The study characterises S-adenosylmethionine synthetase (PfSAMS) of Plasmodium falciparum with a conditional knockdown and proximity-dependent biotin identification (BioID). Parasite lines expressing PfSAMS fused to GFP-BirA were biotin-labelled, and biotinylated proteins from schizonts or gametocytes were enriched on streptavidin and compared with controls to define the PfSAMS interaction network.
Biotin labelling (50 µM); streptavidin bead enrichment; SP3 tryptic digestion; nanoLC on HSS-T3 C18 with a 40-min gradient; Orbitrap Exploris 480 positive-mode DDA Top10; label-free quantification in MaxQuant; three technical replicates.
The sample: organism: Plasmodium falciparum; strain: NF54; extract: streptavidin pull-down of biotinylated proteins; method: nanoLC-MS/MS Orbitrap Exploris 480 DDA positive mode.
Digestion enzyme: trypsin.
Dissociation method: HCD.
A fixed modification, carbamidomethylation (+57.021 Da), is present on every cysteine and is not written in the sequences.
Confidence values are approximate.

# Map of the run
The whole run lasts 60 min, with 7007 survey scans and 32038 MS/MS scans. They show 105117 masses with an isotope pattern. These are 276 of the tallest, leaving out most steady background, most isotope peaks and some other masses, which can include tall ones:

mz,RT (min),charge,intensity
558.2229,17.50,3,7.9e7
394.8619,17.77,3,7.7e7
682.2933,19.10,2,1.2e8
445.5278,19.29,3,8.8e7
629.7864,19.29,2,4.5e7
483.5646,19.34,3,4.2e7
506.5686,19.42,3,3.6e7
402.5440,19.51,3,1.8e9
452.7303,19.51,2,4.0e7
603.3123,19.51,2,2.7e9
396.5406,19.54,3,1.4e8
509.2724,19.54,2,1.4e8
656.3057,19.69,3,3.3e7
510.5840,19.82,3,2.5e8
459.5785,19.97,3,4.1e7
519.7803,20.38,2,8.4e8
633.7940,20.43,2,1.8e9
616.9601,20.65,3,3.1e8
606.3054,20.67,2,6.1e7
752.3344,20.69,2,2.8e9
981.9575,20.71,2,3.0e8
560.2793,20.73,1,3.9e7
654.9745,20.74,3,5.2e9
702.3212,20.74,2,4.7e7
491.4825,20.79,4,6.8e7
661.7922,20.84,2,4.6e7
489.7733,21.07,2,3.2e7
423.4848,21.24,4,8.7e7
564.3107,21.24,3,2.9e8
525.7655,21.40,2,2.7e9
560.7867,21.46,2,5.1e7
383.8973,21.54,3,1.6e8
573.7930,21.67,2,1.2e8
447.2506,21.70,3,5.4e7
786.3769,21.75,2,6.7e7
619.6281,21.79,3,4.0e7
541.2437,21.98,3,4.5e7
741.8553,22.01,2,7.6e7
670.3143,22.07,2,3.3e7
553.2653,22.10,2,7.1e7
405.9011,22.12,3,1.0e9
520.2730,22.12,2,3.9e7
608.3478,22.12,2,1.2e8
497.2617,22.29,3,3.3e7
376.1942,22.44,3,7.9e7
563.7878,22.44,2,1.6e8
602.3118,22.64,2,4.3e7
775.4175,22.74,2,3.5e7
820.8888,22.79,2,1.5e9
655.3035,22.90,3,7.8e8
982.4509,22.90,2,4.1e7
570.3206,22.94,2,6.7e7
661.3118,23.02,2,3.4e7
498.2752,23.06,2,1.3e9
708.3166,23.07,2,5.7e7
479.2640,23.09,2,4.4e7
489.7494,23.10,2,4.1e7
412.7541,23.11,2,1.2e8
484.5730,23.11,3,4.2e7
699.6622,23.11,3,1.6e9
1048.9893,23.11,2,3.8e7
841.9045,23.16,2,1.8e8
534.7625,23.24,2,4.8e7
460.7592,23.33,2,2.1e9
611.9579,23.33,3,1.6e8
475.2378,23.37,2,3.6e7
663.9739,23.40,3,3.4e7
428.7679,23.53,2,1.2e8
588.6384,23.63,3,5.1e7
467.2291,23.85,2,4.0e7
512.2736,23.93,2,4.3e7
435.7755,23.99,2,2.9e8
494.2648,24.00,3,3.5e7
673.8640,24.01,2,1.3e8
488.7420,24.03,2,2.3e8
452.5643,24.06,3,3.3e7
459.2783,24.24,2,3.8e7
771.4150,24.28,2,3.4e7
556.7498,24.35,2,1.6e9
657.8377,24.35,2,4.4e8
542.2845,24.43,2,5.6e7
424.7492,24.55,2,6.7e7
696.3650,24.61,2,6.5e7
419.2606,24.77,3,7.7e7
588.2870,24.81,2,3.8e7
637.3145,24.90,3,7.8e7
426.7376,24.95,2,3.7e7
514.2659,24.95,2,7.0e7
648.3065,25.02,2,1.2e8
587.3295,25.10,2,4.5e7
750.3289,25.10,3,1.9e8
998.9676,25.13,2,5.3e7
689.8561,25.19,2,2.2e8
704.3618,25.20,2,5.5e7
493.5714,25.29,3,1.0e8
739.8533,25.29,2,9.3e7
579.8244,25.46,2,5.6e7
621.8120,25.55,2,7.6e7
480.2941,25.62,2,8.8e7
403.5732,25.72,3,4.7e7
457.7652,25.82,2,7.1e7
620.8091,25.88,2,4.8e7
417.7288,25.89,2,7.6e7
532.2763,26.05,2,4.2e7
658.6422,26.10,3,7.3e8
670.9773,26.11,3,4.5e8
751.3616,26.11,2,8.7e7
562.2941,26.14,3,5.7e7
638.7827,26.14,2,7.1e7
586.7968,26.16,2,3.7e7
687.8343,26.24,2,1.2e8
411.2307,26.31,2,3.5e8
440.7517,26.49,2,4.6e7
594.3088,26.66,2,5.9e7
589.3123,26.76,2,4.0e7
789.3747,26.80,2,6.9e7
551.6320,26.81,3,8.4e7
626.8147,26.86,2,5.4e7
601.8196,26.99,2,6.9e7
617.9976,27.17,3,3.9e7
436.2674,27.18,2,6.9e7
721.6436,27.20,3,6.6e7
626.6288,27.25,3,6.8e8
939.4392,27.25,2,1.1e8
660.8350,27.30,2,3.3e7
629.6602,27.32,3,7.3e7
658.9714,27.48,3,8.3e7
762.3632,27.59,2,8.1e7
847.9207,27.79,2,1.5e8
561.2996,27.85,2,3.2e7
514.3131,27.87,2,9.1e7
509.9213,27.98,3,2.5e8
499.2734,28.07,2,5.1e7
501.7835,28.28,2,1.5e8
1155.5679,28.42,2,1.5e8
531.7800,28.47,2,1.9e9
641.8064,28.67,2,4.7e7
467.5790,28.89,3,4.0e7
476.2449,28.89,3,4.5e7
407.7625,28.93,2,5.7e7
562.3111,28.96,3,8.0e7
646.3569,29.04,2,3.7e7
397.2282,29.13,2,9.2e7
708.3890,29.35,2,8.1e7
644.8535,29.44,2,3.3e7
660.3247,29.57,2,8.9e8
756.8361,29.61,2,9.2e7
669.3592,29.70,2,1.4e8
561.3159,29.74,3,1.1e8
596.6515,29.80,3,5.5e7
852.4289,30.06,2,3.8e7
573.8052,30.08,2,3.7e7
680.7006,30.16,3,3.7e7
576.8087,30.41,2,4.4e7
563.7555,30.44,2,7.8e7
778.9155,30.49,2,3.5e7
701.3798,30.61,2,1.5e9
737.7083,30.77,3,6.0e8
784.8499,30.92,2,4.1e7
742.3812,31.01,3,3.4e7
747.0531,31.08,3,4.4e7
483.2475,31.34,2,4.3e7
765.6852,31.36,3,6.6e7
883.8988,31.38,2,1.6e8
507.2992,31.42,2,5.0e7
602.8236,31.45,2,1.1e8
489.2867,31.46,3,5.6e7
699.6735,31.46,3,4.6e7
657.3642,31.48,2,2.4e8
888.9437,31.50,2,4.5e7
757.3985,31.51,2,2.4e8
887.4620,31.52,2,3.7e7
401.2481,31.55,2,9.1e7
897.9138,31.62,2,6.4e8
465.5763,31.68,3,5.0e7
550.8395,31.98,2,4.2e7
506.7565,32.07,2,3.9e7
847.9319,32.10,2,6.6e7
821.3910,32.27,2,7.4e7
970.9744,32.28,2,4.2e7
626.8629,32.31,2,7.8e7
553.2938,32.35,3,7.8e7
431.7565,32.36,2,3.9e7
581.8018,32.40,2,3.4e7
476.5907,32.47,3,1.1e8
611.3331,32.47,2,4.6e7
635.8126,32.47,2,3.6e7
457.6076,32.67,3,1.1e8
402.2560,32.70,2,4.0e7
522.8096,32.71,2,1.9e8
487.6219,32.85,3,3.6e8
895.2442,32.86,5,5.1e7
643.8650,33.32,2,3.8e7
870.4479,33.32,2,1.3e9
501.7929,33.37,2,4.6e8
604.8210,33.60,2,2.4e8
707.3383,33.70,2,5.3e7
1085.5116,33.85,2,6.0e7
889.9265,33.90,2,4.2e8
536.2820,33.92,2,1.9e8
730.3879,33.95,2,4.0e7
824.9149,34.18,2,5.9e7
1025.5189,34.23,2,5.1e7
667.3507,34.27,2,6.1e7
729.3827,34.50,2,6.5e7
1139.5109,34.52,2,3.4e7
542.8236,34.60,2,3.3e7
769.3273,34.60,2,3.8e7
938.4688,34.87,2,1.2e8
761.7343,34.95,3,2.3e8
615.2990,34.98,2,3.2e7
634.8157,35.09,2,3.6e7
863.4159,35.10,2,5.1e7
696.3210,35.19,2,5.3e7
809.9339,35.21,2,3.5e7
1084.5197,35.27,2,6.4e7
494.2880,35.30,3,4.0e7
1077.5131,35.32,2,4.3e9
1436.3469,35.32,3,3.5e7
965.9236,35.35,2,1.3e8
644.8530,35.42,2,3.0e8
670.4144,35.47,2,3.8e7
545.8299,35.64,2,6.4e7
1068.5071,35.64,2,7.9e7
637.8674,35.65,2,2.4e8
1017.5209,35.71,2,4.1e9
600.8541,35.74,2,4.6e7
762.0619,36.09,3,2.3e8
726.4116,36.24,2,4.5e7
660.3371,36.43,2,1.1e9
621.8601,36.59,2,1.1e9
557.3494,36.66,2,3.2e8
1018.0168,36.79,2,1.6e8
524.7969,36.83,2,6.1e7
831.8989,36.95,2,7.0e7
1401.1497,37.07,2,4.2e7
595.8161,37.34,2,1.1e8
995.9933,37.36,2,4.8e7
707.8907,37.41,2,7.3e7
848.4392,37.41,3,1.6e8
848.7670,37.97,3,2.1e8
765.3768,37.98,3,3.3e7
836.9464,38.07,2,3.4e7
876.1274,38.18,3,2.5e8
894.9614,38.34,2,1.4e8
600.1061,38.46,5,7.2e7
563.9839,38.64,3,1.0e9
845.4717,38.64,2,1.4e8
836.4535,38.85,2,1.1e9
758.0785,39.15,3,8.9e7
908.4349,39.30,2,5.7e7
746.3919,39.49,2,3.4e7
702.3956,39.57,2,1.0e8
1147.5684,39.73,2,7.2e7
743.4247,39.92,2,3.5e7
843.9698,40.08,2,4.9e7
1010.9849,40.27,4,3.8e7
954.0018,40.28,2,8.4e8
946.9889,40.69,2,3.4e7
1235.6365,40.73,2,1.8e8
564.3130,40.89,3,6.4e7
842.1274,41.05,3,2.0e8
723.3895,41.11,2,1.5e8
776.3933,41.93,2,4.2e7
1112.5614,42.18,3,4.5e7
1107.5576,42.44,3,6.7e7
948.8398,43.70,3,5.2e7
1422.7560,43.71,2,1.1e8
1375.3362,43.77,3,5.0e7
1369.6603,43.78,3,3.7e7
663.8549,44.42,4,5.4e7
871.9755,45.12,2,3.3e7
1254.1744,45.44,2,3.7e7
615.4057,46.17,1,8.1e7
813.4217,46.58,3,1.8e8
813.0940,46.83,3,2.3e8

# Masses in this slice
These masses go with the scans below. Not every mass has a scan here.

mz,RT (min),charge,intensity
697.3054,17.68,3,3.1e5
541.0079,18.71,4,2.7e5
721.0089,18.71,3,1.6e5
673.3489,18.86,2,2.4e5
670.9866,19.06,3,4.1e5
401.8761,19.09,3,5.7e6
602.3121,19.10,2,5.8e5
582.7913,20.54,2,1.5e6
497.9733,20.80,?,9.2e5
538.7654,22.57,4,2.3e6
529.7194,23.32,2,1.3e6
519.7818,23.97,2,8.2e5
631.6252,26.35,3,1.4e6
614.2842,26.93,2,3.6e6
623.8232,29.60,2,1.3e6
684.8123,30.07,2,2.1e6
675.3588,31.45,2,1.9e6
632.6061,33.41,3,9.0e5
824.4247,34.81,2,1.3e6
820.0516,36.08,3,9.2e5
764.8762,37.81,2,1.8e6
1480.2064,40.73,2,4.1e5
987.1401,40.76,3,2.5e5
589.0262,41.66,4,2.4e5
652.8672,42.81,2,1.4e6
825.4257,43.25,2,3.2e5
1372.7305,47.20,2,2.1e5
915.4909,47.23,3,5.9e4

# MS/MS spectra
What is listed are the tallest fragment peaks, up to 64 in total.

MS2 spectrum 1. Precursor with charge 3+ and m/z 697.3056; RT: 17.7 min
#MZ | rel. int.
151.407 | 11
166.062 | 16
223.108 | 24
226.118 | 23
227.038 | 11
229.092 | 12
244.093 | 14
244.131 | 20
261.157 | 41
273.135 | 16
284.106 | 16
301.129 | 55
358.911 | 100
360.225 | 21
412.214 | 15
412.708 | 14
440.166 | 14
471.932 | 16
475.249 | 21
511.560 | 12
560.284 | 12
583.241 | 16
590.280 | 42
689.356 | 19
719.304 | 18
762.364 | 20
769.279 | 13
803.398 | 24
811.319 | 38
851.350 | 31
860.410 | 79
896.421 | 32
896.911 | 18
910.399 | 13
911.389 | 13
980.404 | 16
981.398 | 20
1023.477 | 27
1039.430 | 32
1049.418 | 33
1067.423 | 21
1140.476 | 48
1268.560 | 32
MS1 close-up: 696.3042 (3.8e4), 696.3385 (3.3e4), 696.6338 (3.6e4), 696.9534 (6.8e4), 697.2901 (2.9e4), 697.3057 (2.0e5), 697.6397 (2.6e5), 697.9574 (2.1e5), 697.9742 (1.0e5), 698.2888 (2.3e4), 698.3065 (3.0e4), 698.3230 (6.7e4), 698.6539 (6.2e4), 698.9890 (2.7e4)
Possible identities:
#1 KDYNDTNESYGNVDDVNK (prob. 0.99)
Interpreted peaks: 226.118 (b2-H2O); 244.093 (int. NE); 244.131 (b2); 261.157 (y2); 360.225 (y3); 475.249 (y4); 590.280 (y5); 689.356 (y6); 719.304 (b6-H2O); 803.398 (y7); 851.350 (b7); 860.410 (y8); 980.404 (b8); 981.398 (y17++); 1023.477 (y9); 1039.430 (a9); 1049.418 (b9-H2O); 1067.423 (b9)

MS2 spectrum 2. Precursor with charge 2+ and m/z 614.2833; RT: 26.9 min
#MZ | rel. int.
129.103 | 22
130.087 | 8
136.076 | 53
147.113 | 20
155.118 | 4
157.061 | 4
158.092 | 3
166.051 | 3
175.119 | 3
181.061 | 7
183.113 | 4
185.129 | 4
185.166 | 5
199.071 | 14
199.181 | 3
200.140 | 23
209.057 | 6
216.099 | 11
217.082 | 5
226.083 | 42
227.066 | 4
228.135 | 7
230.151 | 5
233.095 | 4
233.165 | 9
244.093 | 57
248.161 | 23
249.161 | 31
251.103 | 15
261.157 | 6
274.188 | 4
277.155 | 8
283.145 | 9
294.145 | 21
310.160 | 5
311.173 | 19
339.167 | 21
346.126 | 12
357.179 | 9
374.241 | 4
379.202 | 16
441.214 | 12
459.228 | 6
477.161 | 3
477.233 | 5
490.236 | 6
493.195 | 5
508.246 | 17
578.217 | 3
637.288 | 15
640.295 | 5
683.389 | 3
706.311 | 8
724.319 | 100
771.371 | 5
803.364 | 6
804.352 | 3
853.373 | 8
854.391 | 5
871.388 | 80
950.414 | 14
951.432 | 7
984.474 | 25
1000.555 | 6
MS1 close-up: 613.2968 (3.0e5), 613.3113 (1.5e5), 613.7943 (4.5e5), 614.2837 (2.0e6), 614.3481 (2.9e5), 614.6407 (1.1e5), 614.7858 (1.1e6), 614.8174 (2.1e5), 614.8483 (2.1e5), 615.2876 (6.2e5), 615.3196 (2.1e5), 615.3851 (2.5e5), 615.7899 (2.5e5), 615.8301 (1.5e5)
Possible identities:
#1 ENLFSEEMTK (prob. 0.99)
Interpreted peaks: 129.103 (y1-H2O); 130.087 (y1-NH3); 147.113 (y1); 199.071 (int. SE-H2O); 200.140 (int. NL-CO); 216.099 (a2); 217.082 (int. SE); 226.083 (b2-H2O); 227.066 (b2-NH3); 228.135 (int. NL); 230.151 (y2-H2O); 233.095 (int. MT); 244.093 (b2); 248.161 (y2); 339.167 (b3-H2O); 346.126 (int. SEE); 357.179 (b3); 379.202 (y3); 490.236 (y4-H2O); 493.195 (int. FSEE); 508.246 (y4); 637.288 (y5); 706.311 (y6-H2O); 724.319 (y6); 853.373 (y7-H2O); 871.388 (y7); 984.474 (y8)
Likely interfering peptide: YIFYYSNEK/2 at m/z 613.79, with 277.155 (b2); 477.233 (y4); 640.295 (y5); 803.364 (y6); 951.432 (b7)

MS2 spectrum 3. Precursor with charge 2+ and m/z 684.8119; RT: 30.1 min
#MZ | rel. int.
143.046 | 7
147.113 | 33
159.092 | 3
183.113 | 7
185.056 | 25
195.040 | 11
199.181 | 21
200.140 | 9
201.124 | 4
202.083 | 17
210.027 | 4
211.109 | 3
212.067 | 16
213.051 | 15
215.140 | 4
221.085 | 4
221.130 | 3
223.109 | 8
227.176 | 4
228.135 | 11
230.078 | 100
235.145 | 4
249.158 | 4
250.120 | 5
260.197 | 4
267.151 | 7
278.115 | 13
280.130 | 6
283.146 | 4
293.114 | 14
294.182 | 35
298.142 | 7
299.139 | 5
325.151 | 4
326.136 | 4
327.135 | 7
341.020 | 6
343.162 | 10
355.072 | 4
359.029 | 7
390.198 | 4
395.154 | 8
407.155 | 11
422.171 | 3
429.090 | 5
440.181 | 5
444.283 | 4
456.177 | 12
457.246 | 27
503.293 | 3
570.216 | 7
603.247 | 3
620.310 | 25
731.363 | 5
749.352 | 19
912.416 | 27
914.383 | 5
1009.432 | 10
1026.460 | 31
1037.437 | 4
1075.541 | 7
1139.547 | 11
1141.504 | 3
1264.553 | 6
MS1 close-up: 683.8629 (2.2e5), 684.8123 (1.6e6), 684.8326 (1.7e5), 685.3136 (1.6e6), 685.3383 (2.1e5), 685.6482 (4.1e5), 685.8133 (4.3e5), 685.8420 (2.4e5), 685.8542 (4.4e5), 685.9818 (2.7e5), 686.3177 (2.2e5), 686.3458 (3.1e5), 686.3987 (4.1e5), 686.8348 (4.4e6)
Possible identities:
#1 DNLNYEYYFK (prob. 0.99)
Interpreted peaks: 147.113 (y1); 200.140 (int. NL-CO); 202.083 (a2); 212.067 (b2-H2O); 213.051 (b2-NH3); 228.135 (int. NL); 230.078 (b2); 250.120 (int. NY-CO); 278.115 (int. NY); 293.114 (int. YE); 294.182 (y2); 299.139 (int. YY-CO); 325.151 (b3-H2O); 326.136 (b3-NH3); 327.135 (int. YY); 343.162 (b3); 407.155 (int. NYE); 440.181 (b4-NH3); 456.177 (int. YEY); 457.246 (y3); 603.247 (b5-NH3); 620.310 (y4); 749.352 (y5); 912.416 (y6); 1009.432 (y7-NH3); 1026.460 (y7); 1139.547 (y8)

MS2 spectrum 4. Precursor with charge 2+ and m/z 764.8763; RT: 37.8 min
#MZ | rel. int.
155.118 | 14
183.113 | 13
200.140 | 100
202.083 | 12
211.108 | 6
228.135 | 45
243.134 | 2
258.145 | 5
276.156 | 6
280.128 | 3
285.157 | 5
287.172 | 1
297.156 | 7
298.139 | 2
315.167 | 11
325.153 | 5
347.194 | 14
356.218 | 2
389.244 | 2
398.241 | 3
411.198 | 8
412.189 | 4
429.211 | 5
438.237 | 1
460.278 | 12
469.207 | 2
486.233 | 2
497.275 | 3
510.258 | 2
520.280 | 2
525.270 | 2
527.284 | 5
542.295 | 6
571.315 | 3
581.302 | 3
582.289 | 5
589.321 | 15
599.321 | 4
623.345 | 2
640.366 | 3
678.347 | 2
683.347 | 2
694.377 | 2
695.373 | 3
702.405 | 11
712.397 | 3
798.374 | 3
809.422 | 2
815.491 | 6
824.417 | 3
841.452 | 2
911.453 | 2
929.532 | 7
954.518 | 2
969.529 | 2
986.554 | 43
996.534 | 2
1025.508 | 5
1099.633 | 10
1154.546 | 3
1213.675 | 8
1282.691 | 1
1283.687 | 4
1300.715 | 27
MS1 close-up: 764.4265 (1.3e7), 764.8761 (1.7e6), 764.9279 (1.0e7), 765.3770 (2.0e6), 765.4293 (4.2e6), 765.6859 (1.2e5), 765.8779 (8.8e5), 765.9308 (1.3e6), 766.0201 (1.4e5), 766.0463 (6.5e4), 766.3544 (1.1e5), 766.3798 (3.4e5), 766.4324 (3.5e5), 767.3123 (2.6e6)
Possible identities:
#1 LNFENLDYMLEK (prob. 0.99)
Interpreted peaks: 200.140 (a2); 211.108 (b2-NH3); 228.135 (b2); 258.145 (y2-H2O); 276.156 (y2); 389.244 (y3); 486.233 (b4-H2O); 520.280 (y4); 683.347 (y5); 798.374 (y6); 911.453 (y7); 1025.508 (y8); 1154.546 (y9)
Likely interfering peptide: NISNIGNLIEIAEK/2 at m/z 764.43, with 315.167 (b3); 347.194 (y3); 429.211 (b4); 460.278 (y4); 542.295 (b5); 589.321 (y5); 599.321 (b6); 702.405 (y6); 815.491 (y7); 929.532 (y8); 986.554 (y9); 1300.715 (y12)

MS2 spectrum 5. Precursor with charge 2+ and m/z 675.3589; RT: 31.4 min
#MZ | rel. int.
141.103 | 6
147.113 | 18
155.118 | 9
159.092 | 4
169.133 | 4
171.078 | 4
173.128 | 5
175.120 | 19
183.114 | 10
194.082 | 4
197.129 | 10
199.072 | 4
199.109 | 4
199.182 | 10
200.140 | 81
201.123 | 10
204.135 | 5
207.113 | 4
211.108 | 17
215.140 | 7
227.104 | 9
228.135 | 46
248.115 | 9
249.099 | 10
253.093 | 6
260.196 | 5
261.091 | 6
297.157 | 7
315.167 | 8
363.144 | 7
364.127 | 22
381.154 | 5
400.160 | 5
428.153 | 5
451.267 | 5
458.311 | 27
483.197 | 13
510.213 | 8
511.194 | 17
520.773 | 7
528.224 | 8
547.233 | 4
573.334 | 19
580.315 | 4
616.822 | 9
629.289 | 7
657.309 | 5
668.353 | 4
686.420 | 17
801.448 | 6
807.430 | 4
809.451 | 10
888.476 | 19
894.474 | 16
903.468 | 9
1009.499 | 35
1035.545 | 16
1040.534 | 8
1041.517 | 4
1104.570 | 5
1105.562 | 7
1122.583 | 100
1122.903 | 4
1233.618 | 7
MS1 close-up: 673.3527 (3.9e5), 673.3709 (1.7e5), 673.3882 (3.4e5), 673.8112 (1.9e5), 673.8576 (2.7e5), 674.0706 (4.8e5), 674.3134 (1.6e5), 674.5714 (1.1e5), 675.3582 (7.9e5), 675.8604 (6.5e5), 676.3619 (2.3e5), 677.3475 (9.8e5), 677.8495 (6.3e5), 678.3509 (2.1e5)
Possible identities:
#1 NIIDSNIEYLR (prob. 0.99)
Interpreted peaks: 175.120 (y1); 200.140 (a2); 211.108 (b2-NH3); 228.135 (b2); 297.157 (int. SNI-H2O); 315.167 (int. SNI); 451.267 (y3); 580.315 (y4); 807.430 (y6); 894.474 (y7); 1009.499 (y8); 1104.570 (y9-H2O); 1105.562 (y9-NH3); 1122.583 (y9)

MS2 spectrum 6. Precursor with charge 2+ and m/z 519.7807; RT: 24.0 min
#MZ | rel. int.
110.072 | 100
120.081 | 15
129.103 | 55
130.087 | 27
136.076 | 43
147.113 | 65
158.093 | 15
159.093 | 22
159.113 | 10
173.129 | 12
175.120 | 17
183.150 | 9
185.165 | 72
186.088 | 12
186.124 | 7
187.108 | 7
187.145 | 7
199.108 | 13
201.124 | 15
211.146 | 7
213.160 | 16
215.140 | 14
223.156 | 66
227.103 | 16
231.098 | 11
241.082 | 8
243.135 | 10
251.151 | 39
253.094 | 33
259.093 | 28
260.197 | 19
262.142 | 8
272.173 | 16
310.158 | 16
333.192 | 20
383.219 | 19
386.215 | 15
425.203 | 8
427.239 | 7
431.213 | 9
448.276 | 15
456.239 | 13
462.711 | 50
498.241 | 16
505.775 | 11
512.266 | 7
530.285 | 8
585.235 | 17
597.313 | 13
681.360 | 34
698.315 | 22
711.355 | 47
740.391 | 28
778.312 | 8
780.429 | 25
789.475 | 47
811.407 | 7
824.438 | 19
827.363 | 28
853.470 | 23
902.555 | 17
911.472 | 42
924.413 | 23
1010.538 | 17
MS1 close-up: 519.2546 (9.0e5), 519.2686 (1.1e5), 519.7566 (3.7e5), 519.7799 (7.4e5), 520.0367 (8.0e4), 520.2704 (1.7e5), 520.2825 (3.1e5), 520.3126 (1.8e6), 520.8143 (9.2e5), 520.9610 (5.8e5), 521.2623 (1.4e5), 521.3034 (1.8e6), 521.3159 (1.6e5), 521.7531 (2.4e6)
Possible identities: none found
A peptide near this m/z would explain some peaks: LPEICYDK/2 at m/z 519.25, with 147.113 (y1); 211.146 (b2); 262.142 (y2); 425.203 (y3); 585.235 (y4); 698.315 (y5); 827.363 (y6); 924.413 (y7)

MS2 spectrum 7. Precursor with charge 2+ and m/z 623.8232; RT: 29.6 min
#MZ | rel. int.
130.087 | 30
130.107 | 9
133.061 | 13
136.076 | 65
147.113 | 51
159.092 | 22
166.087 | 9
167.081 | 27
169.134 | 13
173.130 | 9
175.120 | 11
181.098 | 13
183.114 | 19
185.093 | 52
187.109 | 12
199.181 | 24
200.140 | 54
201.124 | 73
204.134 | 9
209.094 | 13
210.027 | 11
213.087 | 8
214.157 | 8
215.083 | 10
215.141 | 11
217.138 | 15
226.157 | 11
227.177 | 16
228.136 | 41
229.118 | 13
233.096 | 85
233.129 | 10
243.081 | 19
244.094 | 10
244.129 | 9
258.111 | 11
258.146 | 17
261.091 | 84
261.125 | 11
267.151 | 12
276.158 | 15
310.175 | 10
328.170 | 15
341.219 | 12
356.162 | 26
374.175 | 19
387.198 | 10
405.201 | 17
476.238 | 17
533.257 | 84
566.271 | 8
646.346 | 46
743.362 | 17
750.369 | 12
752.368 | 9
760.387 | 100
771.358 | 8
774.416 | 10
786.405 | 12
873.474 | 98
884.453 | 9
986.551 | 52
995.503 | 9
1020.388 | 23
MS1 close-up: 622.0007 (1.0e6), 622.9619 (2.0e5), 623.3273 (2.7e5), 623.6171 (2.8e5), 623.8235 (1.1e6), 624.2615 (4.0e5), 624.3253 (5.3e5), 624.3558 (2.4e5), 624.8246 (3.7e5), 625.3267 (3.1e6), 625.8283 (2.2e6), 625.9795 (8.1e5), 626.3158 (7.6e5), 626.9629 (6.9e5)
Possible identities:
#1 EMILNIGAEEK (prob. 0.99)
Interpreted peaks: 130.087 (y1-NH3); 147.113 (y1); 199.181 (int. IL-CO); 200.140 (int. LN-CO); 227.177 (int. IL); 228.136 (int. LN); 233.096 (a2); 243.081 (b2-H2O); 258.111 (int. GAE); 258.146 (y2-H2O); 261.091 (b2); 276.158 (y2); 341.219 (int. ILN); 356.162 (b3-H2O); 374.175 (b3); 405.201 (y3); 476.238 (y4); 533.257 (y5); 646.346 (y6); 743.362 (y7-NH3); 760.387 (y7); 873.474 (y8); 986.551 (y9)

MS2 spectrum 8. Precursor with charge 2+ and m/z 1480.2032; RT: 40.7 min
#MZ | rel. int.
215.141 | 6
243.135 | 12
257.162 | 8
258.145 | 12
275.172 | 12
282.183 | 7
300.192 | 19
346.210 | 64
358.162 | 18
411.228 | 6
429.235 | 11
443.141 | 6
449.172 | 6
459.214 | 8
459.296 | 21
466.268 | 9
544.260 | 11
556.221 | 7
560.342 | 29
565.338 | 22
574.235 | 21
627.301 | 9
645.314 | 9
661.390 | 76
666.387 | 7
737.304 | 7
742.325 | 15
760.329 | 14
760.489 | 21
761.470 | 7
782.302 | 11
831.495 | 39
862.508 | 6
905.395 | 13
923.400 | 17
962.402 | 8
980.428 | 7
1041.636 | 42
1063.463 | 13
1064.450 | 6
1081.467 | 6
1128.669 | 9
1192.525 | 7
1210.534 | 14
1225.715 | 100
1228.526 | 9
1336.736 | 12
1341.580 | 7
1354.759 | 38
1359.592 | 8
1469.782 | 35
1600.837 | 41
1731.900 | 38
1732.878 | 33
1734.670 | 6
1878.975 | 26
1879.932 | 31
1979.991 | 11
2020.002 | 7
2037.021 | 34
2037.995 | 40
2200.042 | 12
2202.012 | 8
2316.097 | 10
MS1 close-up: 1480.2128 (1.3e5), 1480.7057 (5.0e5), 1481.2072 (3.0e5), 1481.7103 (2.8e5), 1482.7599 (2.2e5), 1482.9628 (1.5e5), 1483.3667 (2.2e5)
Possible identities:
#1 SVLEDTDYGTFMMDEPSPIAVTTIAQK (prob. 0.99)
Interpreted peaks: 215.141 (int. TI); 243.135 (int. LE); 257.162 (y2-H2O); 258.145 (y2-NH3); 275.172 (y2); 282.183 (b3-H2O); 300.192 (b3); 346.210 (y3); 358.162 (int. LED); 411.228 (b4-H2O); 429.235 (b4); 459.296 (y4); 466.268 (int. PSPIA); 544.260 (b5); 560.342 (y5); 565.338 (int. PSPIAV); 627.301 (b6-H2O); 645.314 (b6); 661.390 (y6); 742.325 (b7-H2O); 760.329 (b7); 831.495 (y8); 905.395 (b8-H2O); 923.400 (b8); 962.402 (b9-H2O); 980.428 (b9); 1041.636 (y10); 1063.463 (b10-H2O); 1081.467 (b10); 1128.669 (y11); 1210.534 (b11-H2O); 1225.715 (y12); 1228.526 (b11); 1336.736 (y13-H2O); 1341.580 (b12-H2O); 1354.759 (y13); 1359.592 (b12); 1469.782 (y14); 1600.837 (y15); 1731.900 (y16); 1734.670 (b15); 1979.991 (y18); 2020.002 (y19-NH3); 2037.021 (y19); 2200.042 (y20)

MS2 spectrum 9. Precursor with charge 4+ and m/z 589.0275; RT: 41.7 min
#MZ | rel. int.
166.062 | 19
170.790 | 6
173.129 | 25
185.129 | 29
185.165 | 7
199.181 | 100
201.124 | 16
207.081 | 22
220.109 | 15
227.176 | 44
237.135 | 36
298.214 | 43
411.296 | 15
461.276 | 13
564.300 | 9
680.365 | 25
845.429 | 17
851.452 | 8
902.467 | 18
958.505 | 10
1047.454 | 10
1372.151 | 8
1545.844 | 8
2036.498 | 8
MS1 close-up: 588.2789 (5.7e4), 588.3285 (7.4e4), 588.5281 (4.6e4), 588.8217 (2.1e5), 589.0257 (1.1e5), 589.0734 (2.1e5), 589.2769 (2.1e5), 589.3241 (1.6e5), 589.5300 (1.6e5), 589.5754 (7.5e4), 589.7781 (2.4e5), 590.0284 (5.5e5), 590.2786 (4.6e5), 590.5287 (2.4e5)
Possible identities: no peptide assigned

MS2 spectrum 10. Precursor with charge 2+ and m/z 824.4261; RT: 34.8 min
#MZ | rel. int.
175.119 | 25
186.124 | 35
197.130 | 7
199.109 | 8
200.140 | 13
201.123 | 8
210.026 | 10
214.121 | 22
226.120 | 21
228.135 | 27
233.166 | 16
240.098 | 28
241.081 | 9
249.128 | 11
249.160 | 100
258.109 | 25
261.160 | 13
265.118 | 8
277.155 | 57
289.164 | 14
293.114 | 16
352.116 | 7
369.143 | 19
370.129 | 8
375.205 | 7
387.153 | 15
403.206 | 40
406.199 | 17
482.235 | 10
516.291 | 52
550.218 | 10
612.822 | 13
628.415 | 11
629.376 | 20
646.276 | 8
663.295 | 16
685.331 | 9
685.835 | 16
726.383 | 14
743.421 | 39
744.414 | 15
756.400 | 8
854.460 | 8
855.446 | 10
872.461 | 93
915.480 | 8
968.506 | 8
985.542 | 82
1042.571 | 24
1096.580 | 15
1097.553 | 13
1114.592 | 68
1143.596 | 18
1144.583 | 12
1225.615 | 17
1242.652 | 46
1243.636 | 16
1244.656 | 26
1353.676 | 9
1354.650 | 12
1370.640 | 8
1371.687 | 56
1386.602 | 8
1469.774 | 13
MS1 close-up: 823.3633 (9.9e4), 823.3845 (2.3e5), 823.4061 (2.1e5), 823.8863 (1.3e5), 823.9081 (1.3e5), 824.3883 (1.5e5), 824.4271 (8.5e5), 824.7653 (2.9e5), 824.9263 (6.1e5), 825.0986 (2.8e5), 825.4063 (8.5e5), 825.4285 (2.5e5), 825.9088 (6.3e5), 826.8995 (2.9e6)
Possible identities:
#1 LYEQEIENILNNR (prob. 0.99)
Interpreted peaks: 175.119 (y1); 200.140 (int. NI-CO); 228.135 (int. NI); 240.098 (int. EQ-H2O); 249.160 (a2); 258.109 (int. EQ); 265.118 (int. YE-CO); 277.155 (b2); 289.164 (y2); 293.114 (int. YE); 369.143 (int. EQE-H2O); 387.153 (int. EQE); 403.206 (y3); 406.199 (b3); 516.291 (y4); 550.218 (int. YEQE); 612.822 (y10-H2O++); 629.376 (y5); 646.276 (b5-NH3); 663.295 (b5); 726.383 (y6-NH3); 743.421 (y6); 854.460 (y7-H2O); 855.446 (y7-NH3); 872.461 (y7); 968.506 (y8-NH3); 985.542 (y8); 1096.580 (y9-H2O); 1097.553 (y9-NH3); 1114.592 (y9); 1225.615 (y10-NH3); 1242.652 (y10); 1353.676 (y11-H2O); 1354.650 (y11-NH3); 1371.687 (y11)

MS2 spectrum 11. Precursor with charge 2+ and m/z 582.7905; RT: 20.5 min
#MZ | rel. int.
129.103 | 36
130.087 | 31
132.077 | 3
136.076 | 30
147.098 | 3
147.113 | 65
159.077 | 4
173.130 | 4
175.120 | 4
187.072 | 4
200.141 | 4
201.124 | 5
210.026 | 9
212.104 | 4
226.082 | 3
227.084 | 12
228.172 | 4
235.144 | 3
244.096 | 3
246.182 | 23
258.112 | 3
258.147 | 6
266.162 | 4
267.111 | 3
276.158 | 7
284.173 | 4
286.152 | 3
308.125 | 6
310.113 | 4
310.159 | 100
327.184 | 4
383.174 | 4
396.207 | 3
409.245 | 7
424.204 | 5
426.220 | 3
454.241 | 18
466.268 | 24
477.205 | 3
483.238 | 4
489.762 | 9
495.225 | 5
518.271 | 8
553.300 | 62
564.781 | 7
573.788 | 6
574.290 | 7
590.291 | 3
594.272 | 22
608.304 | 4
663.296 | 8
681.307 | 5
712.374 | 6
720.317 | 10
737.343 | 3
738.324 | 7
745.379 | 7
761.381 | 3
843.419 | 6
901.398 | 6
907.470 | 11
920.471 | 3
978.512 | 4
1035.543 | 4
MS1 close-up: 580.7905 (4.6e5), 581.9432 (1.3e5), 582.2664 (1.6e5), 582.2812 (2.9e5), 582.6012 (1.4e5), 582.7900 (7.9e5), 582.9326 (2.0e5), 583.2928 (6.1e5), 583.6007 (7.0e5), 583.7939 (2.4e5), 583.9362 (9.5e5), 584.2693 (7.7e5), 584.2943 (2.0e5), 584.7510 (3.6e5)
Possible identities:
#1 EGAK[Biotin]SGYVK (prob. 0.90)
Interpreted peaks: 129.103 (y1-H2O); 130.087 (y1-NH3); 136.076 (Imm-Y); 147.113 (y1); 159.077 (a2); 187.072 (b2); 228.172 (y2-H2O); 246.182 (y2); 258.112 (b3); 308.125 (int. SGY); 409.245 (y3); 426.220 (int. AK[Biotin]); 454.241 (y6++); 466.268 (y4); 483.238 (int. GAK[Biotin]); 489.762 (y7++); 518.271 (y8++); 553.300 (y5); 573.788 (p-H2O++); 574.290 (p-H2O++ M+1); 594.272 (b4-H2O); 681.307 (b5-H2O); 738.324 (b6-H2O); 901.398 (b7-H2O); 907.470 (y6); 978.512 (y7); 1035.543 (y8)

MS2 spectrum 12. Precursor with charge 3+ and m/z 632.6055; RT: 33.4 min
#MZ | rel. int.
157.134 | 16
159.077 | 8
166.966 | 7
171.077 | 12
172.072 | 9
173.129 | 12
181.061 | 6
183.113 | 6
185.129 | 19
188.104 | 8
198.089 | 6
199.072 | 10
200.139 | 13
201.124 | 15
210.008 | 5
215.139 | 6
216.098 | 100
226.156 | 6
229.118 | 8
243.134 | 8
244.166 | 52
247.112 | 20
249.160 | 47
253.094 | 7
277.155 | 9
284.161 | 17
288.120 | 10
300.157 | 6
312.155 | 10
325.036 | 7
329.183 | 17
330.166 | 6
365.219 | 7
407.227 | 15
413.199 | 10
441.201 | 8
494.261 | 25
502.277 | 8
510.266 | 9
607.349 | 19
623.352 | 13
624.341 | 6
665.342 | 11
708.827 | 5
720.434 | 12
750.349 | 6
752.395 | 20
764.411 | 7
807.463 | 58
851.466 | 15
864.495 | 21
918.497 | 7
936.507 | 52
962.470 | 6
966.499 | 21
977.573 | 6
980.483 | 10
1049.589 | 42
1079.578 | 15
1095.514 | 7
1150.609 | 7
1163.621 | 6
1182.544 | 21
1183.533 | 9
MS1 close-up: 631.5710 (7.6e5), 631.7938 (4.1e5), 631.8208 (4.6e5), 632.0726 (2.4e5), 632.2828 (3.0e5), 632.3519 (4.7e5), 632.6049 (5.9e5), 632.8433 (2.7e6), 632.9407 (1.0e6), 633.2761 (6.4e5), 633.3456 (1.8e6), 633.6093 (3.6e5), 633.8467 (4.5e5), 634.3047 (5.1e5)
Possible identities: no confident match

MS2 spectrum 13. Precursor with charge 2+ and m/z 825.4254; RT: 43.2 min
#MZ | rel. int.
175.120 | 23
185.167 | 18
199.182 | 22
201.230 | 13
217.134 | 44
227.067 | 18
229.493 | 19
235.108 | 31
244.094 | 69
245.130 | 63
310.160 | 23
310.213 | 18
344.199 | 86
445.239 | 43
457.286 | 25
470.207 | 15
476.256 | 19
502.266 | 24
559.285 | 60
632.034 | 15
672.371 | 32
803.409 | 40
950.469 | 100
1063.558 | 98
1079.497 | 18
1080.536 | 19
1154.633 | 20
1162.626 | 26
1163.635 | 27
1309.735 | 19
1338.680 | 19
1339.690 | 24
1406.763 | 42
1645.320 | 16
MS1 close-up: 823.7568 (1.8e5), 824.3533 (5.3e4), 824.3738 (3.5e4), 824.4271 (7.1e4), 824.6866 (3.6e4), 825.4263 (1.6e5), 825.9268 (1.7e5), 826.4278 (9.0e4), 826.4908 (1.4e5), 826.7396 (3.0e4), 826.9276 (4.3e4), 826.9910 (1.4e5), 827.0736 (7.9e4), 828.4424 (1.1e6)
Possible identities:
#1 DQPFVIFMLGGPGSGK (prob. 0.99)
Interpreted peaks: 217.134 (int. PF-CO); 227.067 (b2-NH3); 244.094 (b2); 245.130 (int. PF); 344.199 (int. PFV); 445.239 (y5); 470.207 (b4-H2O); 502.266 (y6); 559.285 (y7); 672.371 (y8); 803.409 (y9); 950.469 (y10); 1063.558 (y11); 1162.626 (y12); 1163.635 (y12 M+1); 1406.763 (y14)

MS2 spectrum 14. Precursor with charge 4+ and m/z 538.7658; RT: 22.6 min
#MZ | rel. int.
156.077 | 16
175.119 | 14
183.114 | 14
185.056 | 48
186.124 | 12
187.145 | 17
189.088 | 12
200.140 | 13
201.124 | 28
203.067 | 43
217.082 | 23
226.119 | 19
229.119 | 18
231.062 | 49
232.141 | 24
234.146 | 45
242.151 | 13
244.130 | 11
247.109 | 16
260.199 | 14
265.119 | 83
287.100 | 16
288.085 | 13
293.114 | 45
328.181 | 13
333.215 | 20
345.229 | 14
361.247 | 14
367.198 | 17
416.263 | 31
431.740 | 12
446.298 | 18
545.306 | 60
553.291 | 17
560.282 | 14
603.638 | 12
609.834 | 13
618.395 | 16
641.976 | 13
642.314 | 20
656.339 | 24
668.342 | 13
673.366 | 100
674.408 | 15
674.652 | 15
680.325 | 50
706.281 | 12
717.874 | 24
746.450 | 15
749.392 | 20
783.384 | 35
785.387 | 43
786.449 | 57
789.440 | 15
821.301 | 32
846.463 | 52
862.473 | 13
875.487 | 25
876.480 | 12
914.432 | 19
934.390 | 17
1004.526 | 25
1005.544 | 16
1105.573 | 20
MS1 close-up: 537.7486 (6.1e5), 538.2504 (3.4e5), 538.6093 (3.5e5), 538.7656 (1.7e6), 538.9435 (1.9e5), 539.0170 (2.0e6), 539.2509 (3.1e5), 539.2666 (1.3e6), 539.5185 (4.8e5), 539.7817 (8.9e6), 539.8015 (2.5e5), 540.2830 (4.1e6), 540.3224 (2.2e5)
Possible identities:
#1 IDDDKMTDLTEEQKETLK (prob. 0.99)
Interpreted peaks: 201.124 (a2); 229.119 (b2); 260.199 (y2); 361.247 (y3); 553.291 (y9++); 603.638 (y15+++); 609.834 (y10++); 641.976 (y16+++); 642.314 (y16+++ M+1); 680.325 (y17+++); 717.874 (y12++); 746.450 (y6); 783.384 (y13++); 875.487 (y7); 934.390 (b8); 1004.526 (y8); 1105.573 (y9)

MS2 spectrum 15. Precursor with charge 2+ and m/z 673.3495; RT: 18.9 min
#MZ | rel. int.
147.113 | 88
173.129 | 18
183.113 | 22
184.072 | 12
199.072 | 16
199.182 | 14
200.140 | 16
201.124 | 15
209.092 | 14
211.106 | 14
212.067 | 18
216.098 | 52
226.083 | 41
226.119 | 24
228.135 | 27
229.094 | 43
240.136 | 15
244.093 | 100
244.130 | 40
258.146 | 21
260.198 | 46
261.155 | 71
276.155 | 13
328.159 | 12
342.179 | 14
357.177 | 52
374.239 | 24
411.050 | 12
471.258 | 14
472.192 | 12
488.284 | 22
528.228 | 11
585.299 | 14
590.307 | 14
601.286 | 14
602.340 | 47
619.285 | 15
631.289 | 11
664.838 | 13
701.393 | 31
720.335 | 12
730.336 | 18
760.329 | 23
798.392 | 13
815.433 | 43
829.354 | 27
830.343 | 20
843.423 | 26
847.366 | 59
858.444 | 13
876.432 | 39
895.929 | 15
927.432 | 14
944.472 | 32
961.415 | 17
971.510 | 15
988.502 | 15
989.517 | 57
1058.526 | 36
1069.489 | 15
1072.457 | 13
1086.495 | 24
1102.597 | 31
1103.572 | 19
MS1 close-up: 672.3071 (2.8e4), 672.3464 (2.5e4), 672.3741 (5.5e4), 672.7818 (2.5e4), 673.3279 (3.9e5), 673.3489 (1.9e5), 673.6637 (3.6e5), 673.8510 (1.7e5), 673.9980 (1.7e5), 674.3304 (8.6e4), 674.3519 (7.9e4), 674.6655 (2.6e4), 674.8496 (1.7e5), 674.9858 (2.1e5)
Possible identities:
#1 NEIIEKEDDIK (prob. 0.99)
Interpreted peaks: 147.113 (y1); 216.098 (a2); 226.083 (b2-H2O); 244.093 (b2); 260.198 (y2); 357.177 (b3); 601.286 (y5-H2O); 664.838 (p-NH3++); 876.432 (y7); 971.510 (y8-H2O); 989.517 (y8); 1086.495 (b9); 1102.597 (y9)
Likely interfering peptide: INDKCESINENVNNINK/3 at m/z 673.33, with 228.135 (b2); 261.155 (y2); 374.239 (y3); 471.258 (b4); 488.284 (y4); 631.289 (b5); 701.393 (y6); 760.329 (b6); 815.433 (y7); 847.366 (b7); 1058.526 (y9)

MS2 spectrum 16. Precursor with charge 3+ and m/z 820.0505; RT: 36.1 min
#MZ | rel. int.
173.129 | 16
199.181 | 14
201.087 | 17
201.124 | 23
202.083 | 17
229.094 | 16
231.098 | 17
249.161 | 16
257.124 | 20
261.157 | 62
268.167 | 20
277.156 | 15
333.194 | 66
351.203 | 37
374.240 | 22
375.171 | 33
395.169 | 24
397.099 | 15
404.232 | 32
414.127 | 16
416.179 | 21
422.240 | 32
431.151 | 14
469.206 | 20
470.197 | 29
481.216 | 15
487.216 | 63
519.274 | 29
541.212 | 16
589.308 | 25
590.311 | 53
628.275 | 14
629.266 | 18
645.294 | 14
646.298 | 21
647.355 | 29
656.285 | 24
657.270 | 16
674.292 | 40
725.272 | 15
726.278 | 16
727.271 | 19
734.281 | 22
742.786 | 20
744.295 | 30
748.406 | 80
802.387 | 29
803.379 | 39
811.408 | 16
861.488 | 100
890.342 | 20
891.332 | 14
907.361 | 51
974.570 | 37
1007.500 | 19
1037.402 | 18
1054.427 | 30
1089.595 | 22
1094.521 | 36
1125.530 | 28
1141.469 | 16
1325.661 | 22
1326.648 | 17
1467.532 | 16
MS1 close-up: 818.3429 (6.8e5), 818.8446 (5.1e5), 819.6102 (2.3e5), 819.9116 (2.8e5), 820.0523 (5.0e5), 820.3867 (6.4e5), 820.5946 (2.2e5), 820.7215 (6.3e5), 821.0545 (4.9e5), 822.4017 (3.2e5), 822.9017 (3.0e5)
Possible identities:
#1 QEHYGEYFSNNDIITCLINK (prob. 0.99)
Interpreted peaks: 261.157 (y2); 374.240 (y3); 375.171 (int. ITC); 395.169 (b3); 422.240 (y7-H2O++); 431.151 (int. SNND); 541.212 (b4-NH3); 647.355 (y5); 726.278 (b6-H2O); 727.271 (b6-NH3); 734.281 (b12-NH3++); 742.786 (b12++); 744.295 (b6); 748.406 (y6); 861.488 (y7); 890.342 (b7-NH3); 907.361 (b7); 974.570 (y8); 1037.402 (b8-NH3); 1054.427 (b8); 1089.595 (y9); 1141.469 (b9); 1467.532 (b12-NH3)

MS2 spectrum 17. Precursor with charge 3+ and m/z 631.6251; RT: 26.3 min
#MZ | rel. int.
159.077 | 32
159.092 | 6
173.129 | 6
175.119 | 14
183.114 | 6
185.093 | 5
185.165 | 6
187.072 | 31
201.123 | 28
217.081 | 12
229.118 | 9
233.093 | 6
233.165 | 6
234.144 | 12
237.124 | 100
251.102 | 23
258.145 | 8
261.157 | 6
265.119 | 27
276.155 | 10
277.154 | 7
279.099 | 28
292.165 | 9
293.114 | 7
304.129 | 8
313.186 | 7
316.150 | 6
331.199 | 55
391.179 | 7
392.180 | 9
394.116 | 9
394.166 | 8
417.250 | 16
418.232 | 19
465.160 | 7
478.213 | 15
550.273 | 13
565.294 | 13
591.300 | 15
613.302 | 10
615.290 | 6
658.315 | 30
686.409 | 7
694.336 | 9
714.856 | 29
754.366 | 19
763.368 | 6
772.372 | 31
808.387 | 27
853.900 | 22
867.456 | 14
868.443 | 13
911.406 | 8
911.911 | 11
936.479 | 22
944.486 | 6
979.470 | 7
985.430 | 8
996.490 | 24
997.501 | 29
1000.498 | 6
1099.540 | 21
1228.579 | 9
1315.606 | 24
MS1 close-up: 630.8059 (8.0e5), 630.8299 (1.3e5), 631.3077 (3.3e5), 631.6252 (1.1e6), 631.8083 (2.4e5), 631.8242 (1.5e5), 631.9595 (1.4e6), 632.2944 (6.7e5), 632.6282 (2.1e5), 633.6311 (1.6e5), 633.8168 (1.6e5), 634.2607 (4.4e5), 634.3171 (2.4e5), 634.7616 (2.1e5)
Possible identities:
#1 ADYDLSEYKNEFSPSK (prob. 0.99)
Interpreted peaks: 159.077 (a2); 173.129 (int. LS-CO); 183.114 (int. LS-H2O); 185.093 (int. SP); 187.072 (b2); 201.123 (int. LS); 217.081 (int. SE); 229.118 (int. DL); 234.144 (y2); 251.102 (int. DY-CO); 279.099 (int. DY); 292.165 (int. YK); 293.114 (int. EY); 313.186 (y3-H2O); 316.150 (int. DLS); 331.199 (y3); 392.180 (int. YDL); 418.232 (y4); 465.160 (b4); 550.273 (y9++); 565.294 (y5); 658.315 (y11++); 694.336 (y6); 714.856 (y12++); 763.368 (y13-H2O++); 772.372 (y13++); 808.387 (y7); 853.900 (y14++); 911.406 (y15++); 911.911 (y15++ M+1); 936.479 (y8); 1099.540 (y9); 1228.579 (y10); 1315.606 (y11)
Likely interfering peptide: TYELYLSDEK/2 at m/z 630.81, with 265.119 (b2); 276.155 (y2); 391.179 (y3); 478.213 (y4); 591.300 (y5); 754.366 (y6); 996.490 (y8)

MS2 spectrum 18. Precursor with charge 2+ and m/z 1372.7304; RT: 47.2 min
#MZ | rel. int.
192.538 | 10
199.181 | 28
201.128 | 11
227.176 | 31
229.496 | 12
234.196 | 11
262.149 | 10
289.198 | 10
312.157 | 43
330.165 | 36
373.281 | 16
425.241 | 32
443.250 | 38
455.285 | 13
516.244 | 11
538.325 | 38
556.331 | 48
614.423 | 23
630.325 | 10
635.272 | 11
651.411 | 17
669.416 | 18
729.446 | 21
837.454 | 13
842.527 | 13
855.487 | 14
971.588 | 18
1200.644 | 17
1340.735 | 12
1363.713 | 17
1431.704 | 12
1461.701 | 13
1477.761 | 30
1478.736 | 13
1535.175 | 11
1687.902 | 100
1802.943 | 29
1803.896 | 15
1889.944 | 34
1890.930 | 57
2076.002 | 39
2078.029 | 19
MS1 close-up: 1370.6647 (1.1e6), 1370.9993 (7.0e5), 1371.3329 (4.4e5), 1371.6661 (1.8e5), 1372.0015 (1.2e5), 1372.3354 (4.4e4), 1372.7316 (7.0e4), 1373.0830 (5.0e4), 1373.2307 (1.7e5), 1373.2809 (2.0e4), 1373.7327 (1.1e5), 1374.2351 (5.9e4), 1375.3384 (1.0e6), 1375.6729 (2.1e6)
Possible identities:
#1 IIIDTLWSDPINYNDELDLQLLK (prob. 0.99)
Interpreted peaks: 199.181 (a2); 227.176 (b2); 312.157 (int. IDT-H2O); 330.165 (int. IDT); 373.281 (y3); 443.250 (int. IIDT); 455.285 (b4); 516.244 (int. DTLW); 538.325 (b5-H2O); 556.331 (b5); 614.423 (y5); 651.411 (b6-H2O); 669.416 (b6); 729.446 (y6); 842.527 (y7); 855.487 (b7); 971.588 (y8); 1200.644 (y10); 1363.713 (y11); 1477.761 (y12); 1687.902 (y14); 1802.943 (y15); 1889.944 (y16); 2076.002 (y17)

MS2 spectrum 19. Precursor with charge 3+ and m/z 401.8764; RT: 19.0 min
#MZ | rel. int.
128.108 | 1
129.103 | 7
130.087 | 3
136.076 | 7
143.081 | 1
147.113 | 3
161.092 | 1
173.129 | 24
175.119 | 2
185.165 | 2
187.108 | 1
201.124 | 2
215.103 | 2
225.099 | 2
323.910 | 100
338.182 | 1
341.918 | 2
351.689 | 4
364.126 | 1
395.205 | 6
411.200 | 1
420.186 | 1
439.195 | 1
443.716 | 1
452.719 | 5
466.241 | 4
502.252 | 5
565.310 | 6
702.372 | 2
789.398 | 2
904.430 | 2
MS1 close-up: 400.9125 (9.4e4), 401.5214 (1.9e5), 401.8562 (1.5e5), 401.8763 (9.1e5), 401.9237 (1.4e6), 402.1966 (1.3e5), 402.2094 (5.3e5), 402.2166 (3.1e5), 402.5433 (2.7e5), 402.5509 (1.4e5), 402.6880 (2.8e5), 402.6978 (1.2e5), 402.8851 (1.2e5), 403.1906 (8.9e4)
Possible identities:
#1 SIVDSHVQYR (prob. 0.99)
Interpreted peaks: 136.076 (Imm-Y); 173.129 (a2); 175.119 (y1); 201.124 (b2); 338.182 (y2); 351.689 (y5++); 395.205 (y6++); 439.195 (int. VDSH); 443.716 (y7-H2O++); 452.719 (y7++); 466.241 (y3); 502.252 (b5); 565.310 (y4); 702.372 (y5); 789.398 (y6); 904.430 (y7)

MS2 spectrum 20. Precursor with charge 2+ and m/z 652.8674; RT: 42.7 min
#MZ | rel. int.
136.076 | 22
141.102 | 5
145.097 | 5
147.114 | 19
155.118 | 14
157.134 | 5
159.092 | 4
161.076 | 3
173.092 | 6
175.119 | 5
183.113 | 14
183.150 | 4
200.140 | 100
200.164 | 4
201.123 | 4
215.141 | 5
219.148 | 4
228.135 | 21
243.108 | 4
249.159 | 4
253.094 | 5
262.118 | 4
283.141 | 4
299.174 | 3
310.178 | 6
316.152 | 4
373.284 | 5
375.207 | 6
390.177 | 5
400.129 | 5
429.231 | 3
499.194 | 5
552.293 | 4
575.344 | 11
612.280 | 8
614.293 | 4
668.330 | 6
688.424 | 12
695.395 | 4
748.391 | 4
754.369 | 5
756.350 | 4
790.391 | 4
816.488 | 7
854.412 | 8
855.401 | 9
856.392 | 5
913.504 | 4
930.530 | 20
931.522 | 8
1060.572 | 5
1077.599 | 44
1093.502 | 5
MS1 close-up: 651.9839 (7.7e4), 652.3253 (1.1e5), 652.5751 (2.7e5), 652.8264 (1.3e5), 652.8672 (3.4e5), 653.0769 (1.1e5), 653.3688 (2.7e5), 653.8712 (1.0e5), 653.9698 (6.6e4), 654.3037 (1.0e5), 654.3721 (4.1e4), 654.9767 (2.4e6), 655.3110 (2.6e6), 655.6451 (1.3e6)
Possible identities:
#1 NIFNQLSDLIK (prob. 0.99)
Interpreted peaks: 147.114 (y1); 183.113 (int. LS-H2O); 200.140 (a2); 201.123 (int. LS); 228.135 (b2); 243.108 (int. NQ); 262.118 (int. FN); 316.152 (int. LSD); 373.284 (y3); 375.207 (b3); 390.177 (int. FNQ); 575.344 (y5); 688.424 (y6); 816.488 (y7); 913.504 (y8-NH3); 930.530 (y8); 1060.572 (y9-NH3); 1077.599 (y9)
Likely interfering peptide: DHM[Oxidation]VLLEFVTAAGITHGMDELYK/4 at m/z 652.32, with 253.094 (b2); 310.178 (y2); 400.129 (b3); 612.280 (b5); 854.412 (b7); 855.401 (y7); 1093.502 (y9)

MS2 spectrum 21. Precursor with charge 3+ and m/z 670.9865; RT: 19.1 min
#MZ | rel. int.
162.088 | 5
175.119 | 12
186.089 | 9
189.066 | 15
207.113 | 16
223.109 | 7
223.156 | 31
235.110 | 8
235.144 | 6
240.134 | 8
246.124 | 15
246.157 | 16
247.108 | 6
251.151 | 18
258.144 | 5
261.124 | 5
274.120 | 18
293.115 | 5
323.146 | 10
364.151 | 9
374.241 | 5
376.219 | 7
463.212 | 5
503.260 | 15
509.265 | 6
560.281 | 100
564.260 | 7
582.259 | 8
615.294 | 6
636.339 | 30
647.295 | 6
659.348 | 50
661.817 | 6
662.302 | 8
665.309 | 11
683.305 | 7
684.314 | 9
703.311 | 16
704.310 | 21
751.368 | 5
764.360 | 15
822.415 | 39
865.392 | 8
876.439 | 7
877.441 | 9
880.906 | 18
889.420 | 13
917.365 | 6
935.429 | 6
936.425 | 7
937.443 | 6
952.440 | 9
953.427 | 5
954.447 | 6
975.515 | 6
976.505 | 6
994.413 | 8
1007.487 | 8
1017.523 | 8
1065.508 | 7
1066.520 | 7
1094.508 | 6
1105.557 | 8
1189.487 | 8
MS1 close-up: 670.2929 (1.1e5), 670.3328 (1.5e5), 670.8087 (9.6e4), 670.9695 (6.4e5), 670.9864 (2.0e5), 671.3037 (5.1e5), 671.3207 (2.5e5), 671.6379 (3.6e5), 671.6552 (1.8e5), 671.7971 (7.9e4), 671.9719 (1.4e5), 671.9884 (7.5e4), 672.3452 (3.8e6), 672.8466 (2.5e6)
Possible identities:
#1 HISYNSYEKEEEQNLK (prob. 0.90)
Interpreted peaks: 223.156 (a2); 251.151 (b2); 374.241 (y3); 509.265 (y8++); 615.294 (b5); 665.309 (p-NH3+++); 684.314 (b6-H2O); 865.392 (b7); 880.906 (y14++); 889.420 (y7); 937.443 (y15++); 994.413 (b8); 1017.523 (y8)

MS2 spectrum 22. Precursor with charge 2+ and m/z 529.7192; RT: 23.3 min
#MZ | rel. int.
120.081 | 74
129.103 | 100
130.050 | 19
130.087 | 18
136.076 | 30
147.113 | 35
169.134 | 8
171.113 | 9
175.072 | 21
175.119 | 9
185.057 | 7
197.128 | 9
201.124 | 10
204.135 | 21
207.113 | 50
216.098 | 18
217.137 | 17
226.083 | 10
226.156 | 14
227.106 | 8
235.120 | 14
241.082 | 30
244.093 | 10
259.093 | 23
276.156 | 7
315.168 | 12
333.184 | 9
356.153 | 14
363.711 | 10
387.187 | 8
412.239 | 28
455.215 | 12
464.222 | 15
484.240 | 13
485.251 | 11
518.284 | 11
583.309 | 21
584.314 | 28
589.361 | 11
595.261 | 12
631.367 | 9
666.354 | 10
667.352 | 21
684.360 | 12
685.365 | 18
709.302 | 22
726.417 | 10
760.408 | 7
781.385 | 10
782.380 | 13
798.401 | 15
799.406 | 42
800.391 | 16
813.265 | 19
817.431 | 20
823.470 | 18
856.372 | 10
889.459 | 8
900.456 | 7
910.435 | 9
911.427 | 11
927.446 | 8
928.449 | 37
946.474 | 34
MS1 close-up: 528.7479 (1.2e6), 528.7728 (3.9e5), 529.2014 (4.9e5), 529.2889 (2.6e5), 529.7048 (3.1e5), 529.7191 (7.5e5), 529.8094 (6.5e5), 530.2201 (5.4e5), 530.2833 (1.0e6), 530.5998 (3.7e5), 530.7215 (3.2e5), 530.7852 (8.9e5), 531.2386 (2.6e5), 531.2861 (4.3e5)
Possible identities:
#1 DSFNMMEGK (prob. 0.99)
Interpreted peaks: 120.081 (Imm-F); 129.103 (y1-H2O); 130.087 (y1-NH3); 147.113 (y1); 175.072 (a2); 185.057 (b2-H2O); 204.135 (y2); 315.168 (y3-H2O); 464.222 (y4); 595.261 (y5); 709.302 (y6); 856.372 (y7)

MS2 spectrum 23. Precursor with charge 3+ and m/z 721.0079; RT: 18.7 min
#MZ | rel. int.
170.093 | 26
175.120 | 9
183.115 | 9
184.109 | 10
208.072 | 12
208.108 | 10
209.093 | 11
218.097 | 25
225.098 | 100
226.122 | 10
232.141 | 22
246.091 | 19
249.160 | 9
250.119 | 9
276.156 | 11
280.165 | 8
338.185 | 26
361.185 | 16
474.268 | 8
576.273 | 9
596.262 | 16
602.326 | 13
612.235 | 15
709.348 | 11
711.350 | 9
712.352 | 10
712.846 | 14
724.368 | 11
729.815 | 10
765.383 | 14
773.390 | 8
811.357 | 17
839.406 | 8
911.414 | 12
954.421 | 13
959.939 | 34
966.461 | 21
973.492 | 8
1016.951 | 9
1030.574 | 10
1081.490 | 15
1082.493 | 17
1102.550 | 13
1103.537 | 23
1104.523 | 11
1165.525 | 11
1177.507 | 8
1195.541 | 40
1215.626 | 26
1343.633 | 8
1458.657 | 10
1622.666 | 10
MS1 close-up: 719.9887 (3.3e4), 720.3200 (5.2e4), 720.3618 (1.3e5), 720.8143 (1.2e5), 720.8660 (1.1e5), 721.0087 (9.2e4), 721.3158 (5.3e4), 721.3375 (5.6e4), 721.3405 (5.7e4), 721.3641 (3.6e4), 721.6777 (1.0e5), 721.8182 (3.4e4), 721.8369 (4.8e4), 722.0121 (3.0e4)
Possible identities:
#1 KNPTVYDSSSKDDYEISGR (prob. 0.99)
Interpreted peaks: 175.120 (y1); 226.122 (b2-NH3); 232.141 (y2); 576.273 (y10-H2O++); 724.368 (y6); 729.815 (y13++); 811.357 (y14++); 839.406 (y7); 911.414 (y16++); 954.421 (y8); 959.939 (y17++); 1016.951 (y18++); 1343.633 (y12); 1458.657 (y13)

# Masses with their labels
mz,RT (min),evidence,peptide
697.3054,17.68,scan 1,KDYNDTNESYGNVDDVNK
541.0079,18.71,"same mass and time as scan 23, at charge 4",KNPTVYDSSSKDDYEISGR
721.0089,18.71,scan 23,KNPTVYDSSSKDDYEISGR
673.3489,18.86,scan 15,NEIIEKEDDIK
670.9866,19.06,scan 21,HISYNSYEKEEEQNLK
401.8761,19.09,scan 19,SIVDSHVQYR
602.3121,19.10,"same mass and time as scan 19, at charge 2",SIVDSHVQYR
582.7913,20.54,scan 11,EGAK[Biotin]SGYVK
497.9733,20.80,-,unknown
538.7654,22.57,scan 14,IDDDKMTDLTEEQKETLK
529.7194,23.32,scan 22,DSFNMMEGK
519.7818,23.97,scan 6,unknown
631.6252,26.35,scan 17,ADYDLSEYKNEFSPSK
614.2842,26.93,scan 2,ENLFSEEMTK
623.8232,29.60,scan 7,EMILNIGAEEK
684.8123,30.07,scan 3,DNLNYEYYFK
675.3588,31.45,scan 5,NIIDSNIEYLR
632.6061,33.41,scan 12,unknown
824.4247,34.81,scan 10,LYEQEIENILNNR
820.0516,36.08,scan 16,QEHYGEYFSNNDIITCLINK
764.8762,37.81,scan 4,LNFENLDYMLEK
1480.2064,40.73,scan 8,SVLEDTDYGTFMMDEPSPIAVTTIAQK
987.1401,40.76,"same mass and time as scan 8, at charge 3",SVLEDTDYGTFMMDEPSPIAVTTIAQK
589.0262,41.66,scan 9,unknown
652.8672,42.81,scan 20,NIFNQLSDLIK
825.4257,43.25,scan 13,DQPFVIFMLGGPGSGK
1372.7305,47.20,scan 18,IIIDTLWSDPINYNDELDLQLLK
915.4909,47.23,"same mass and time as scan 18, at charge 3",IIIDTLWSDPINYNDELDLQLLK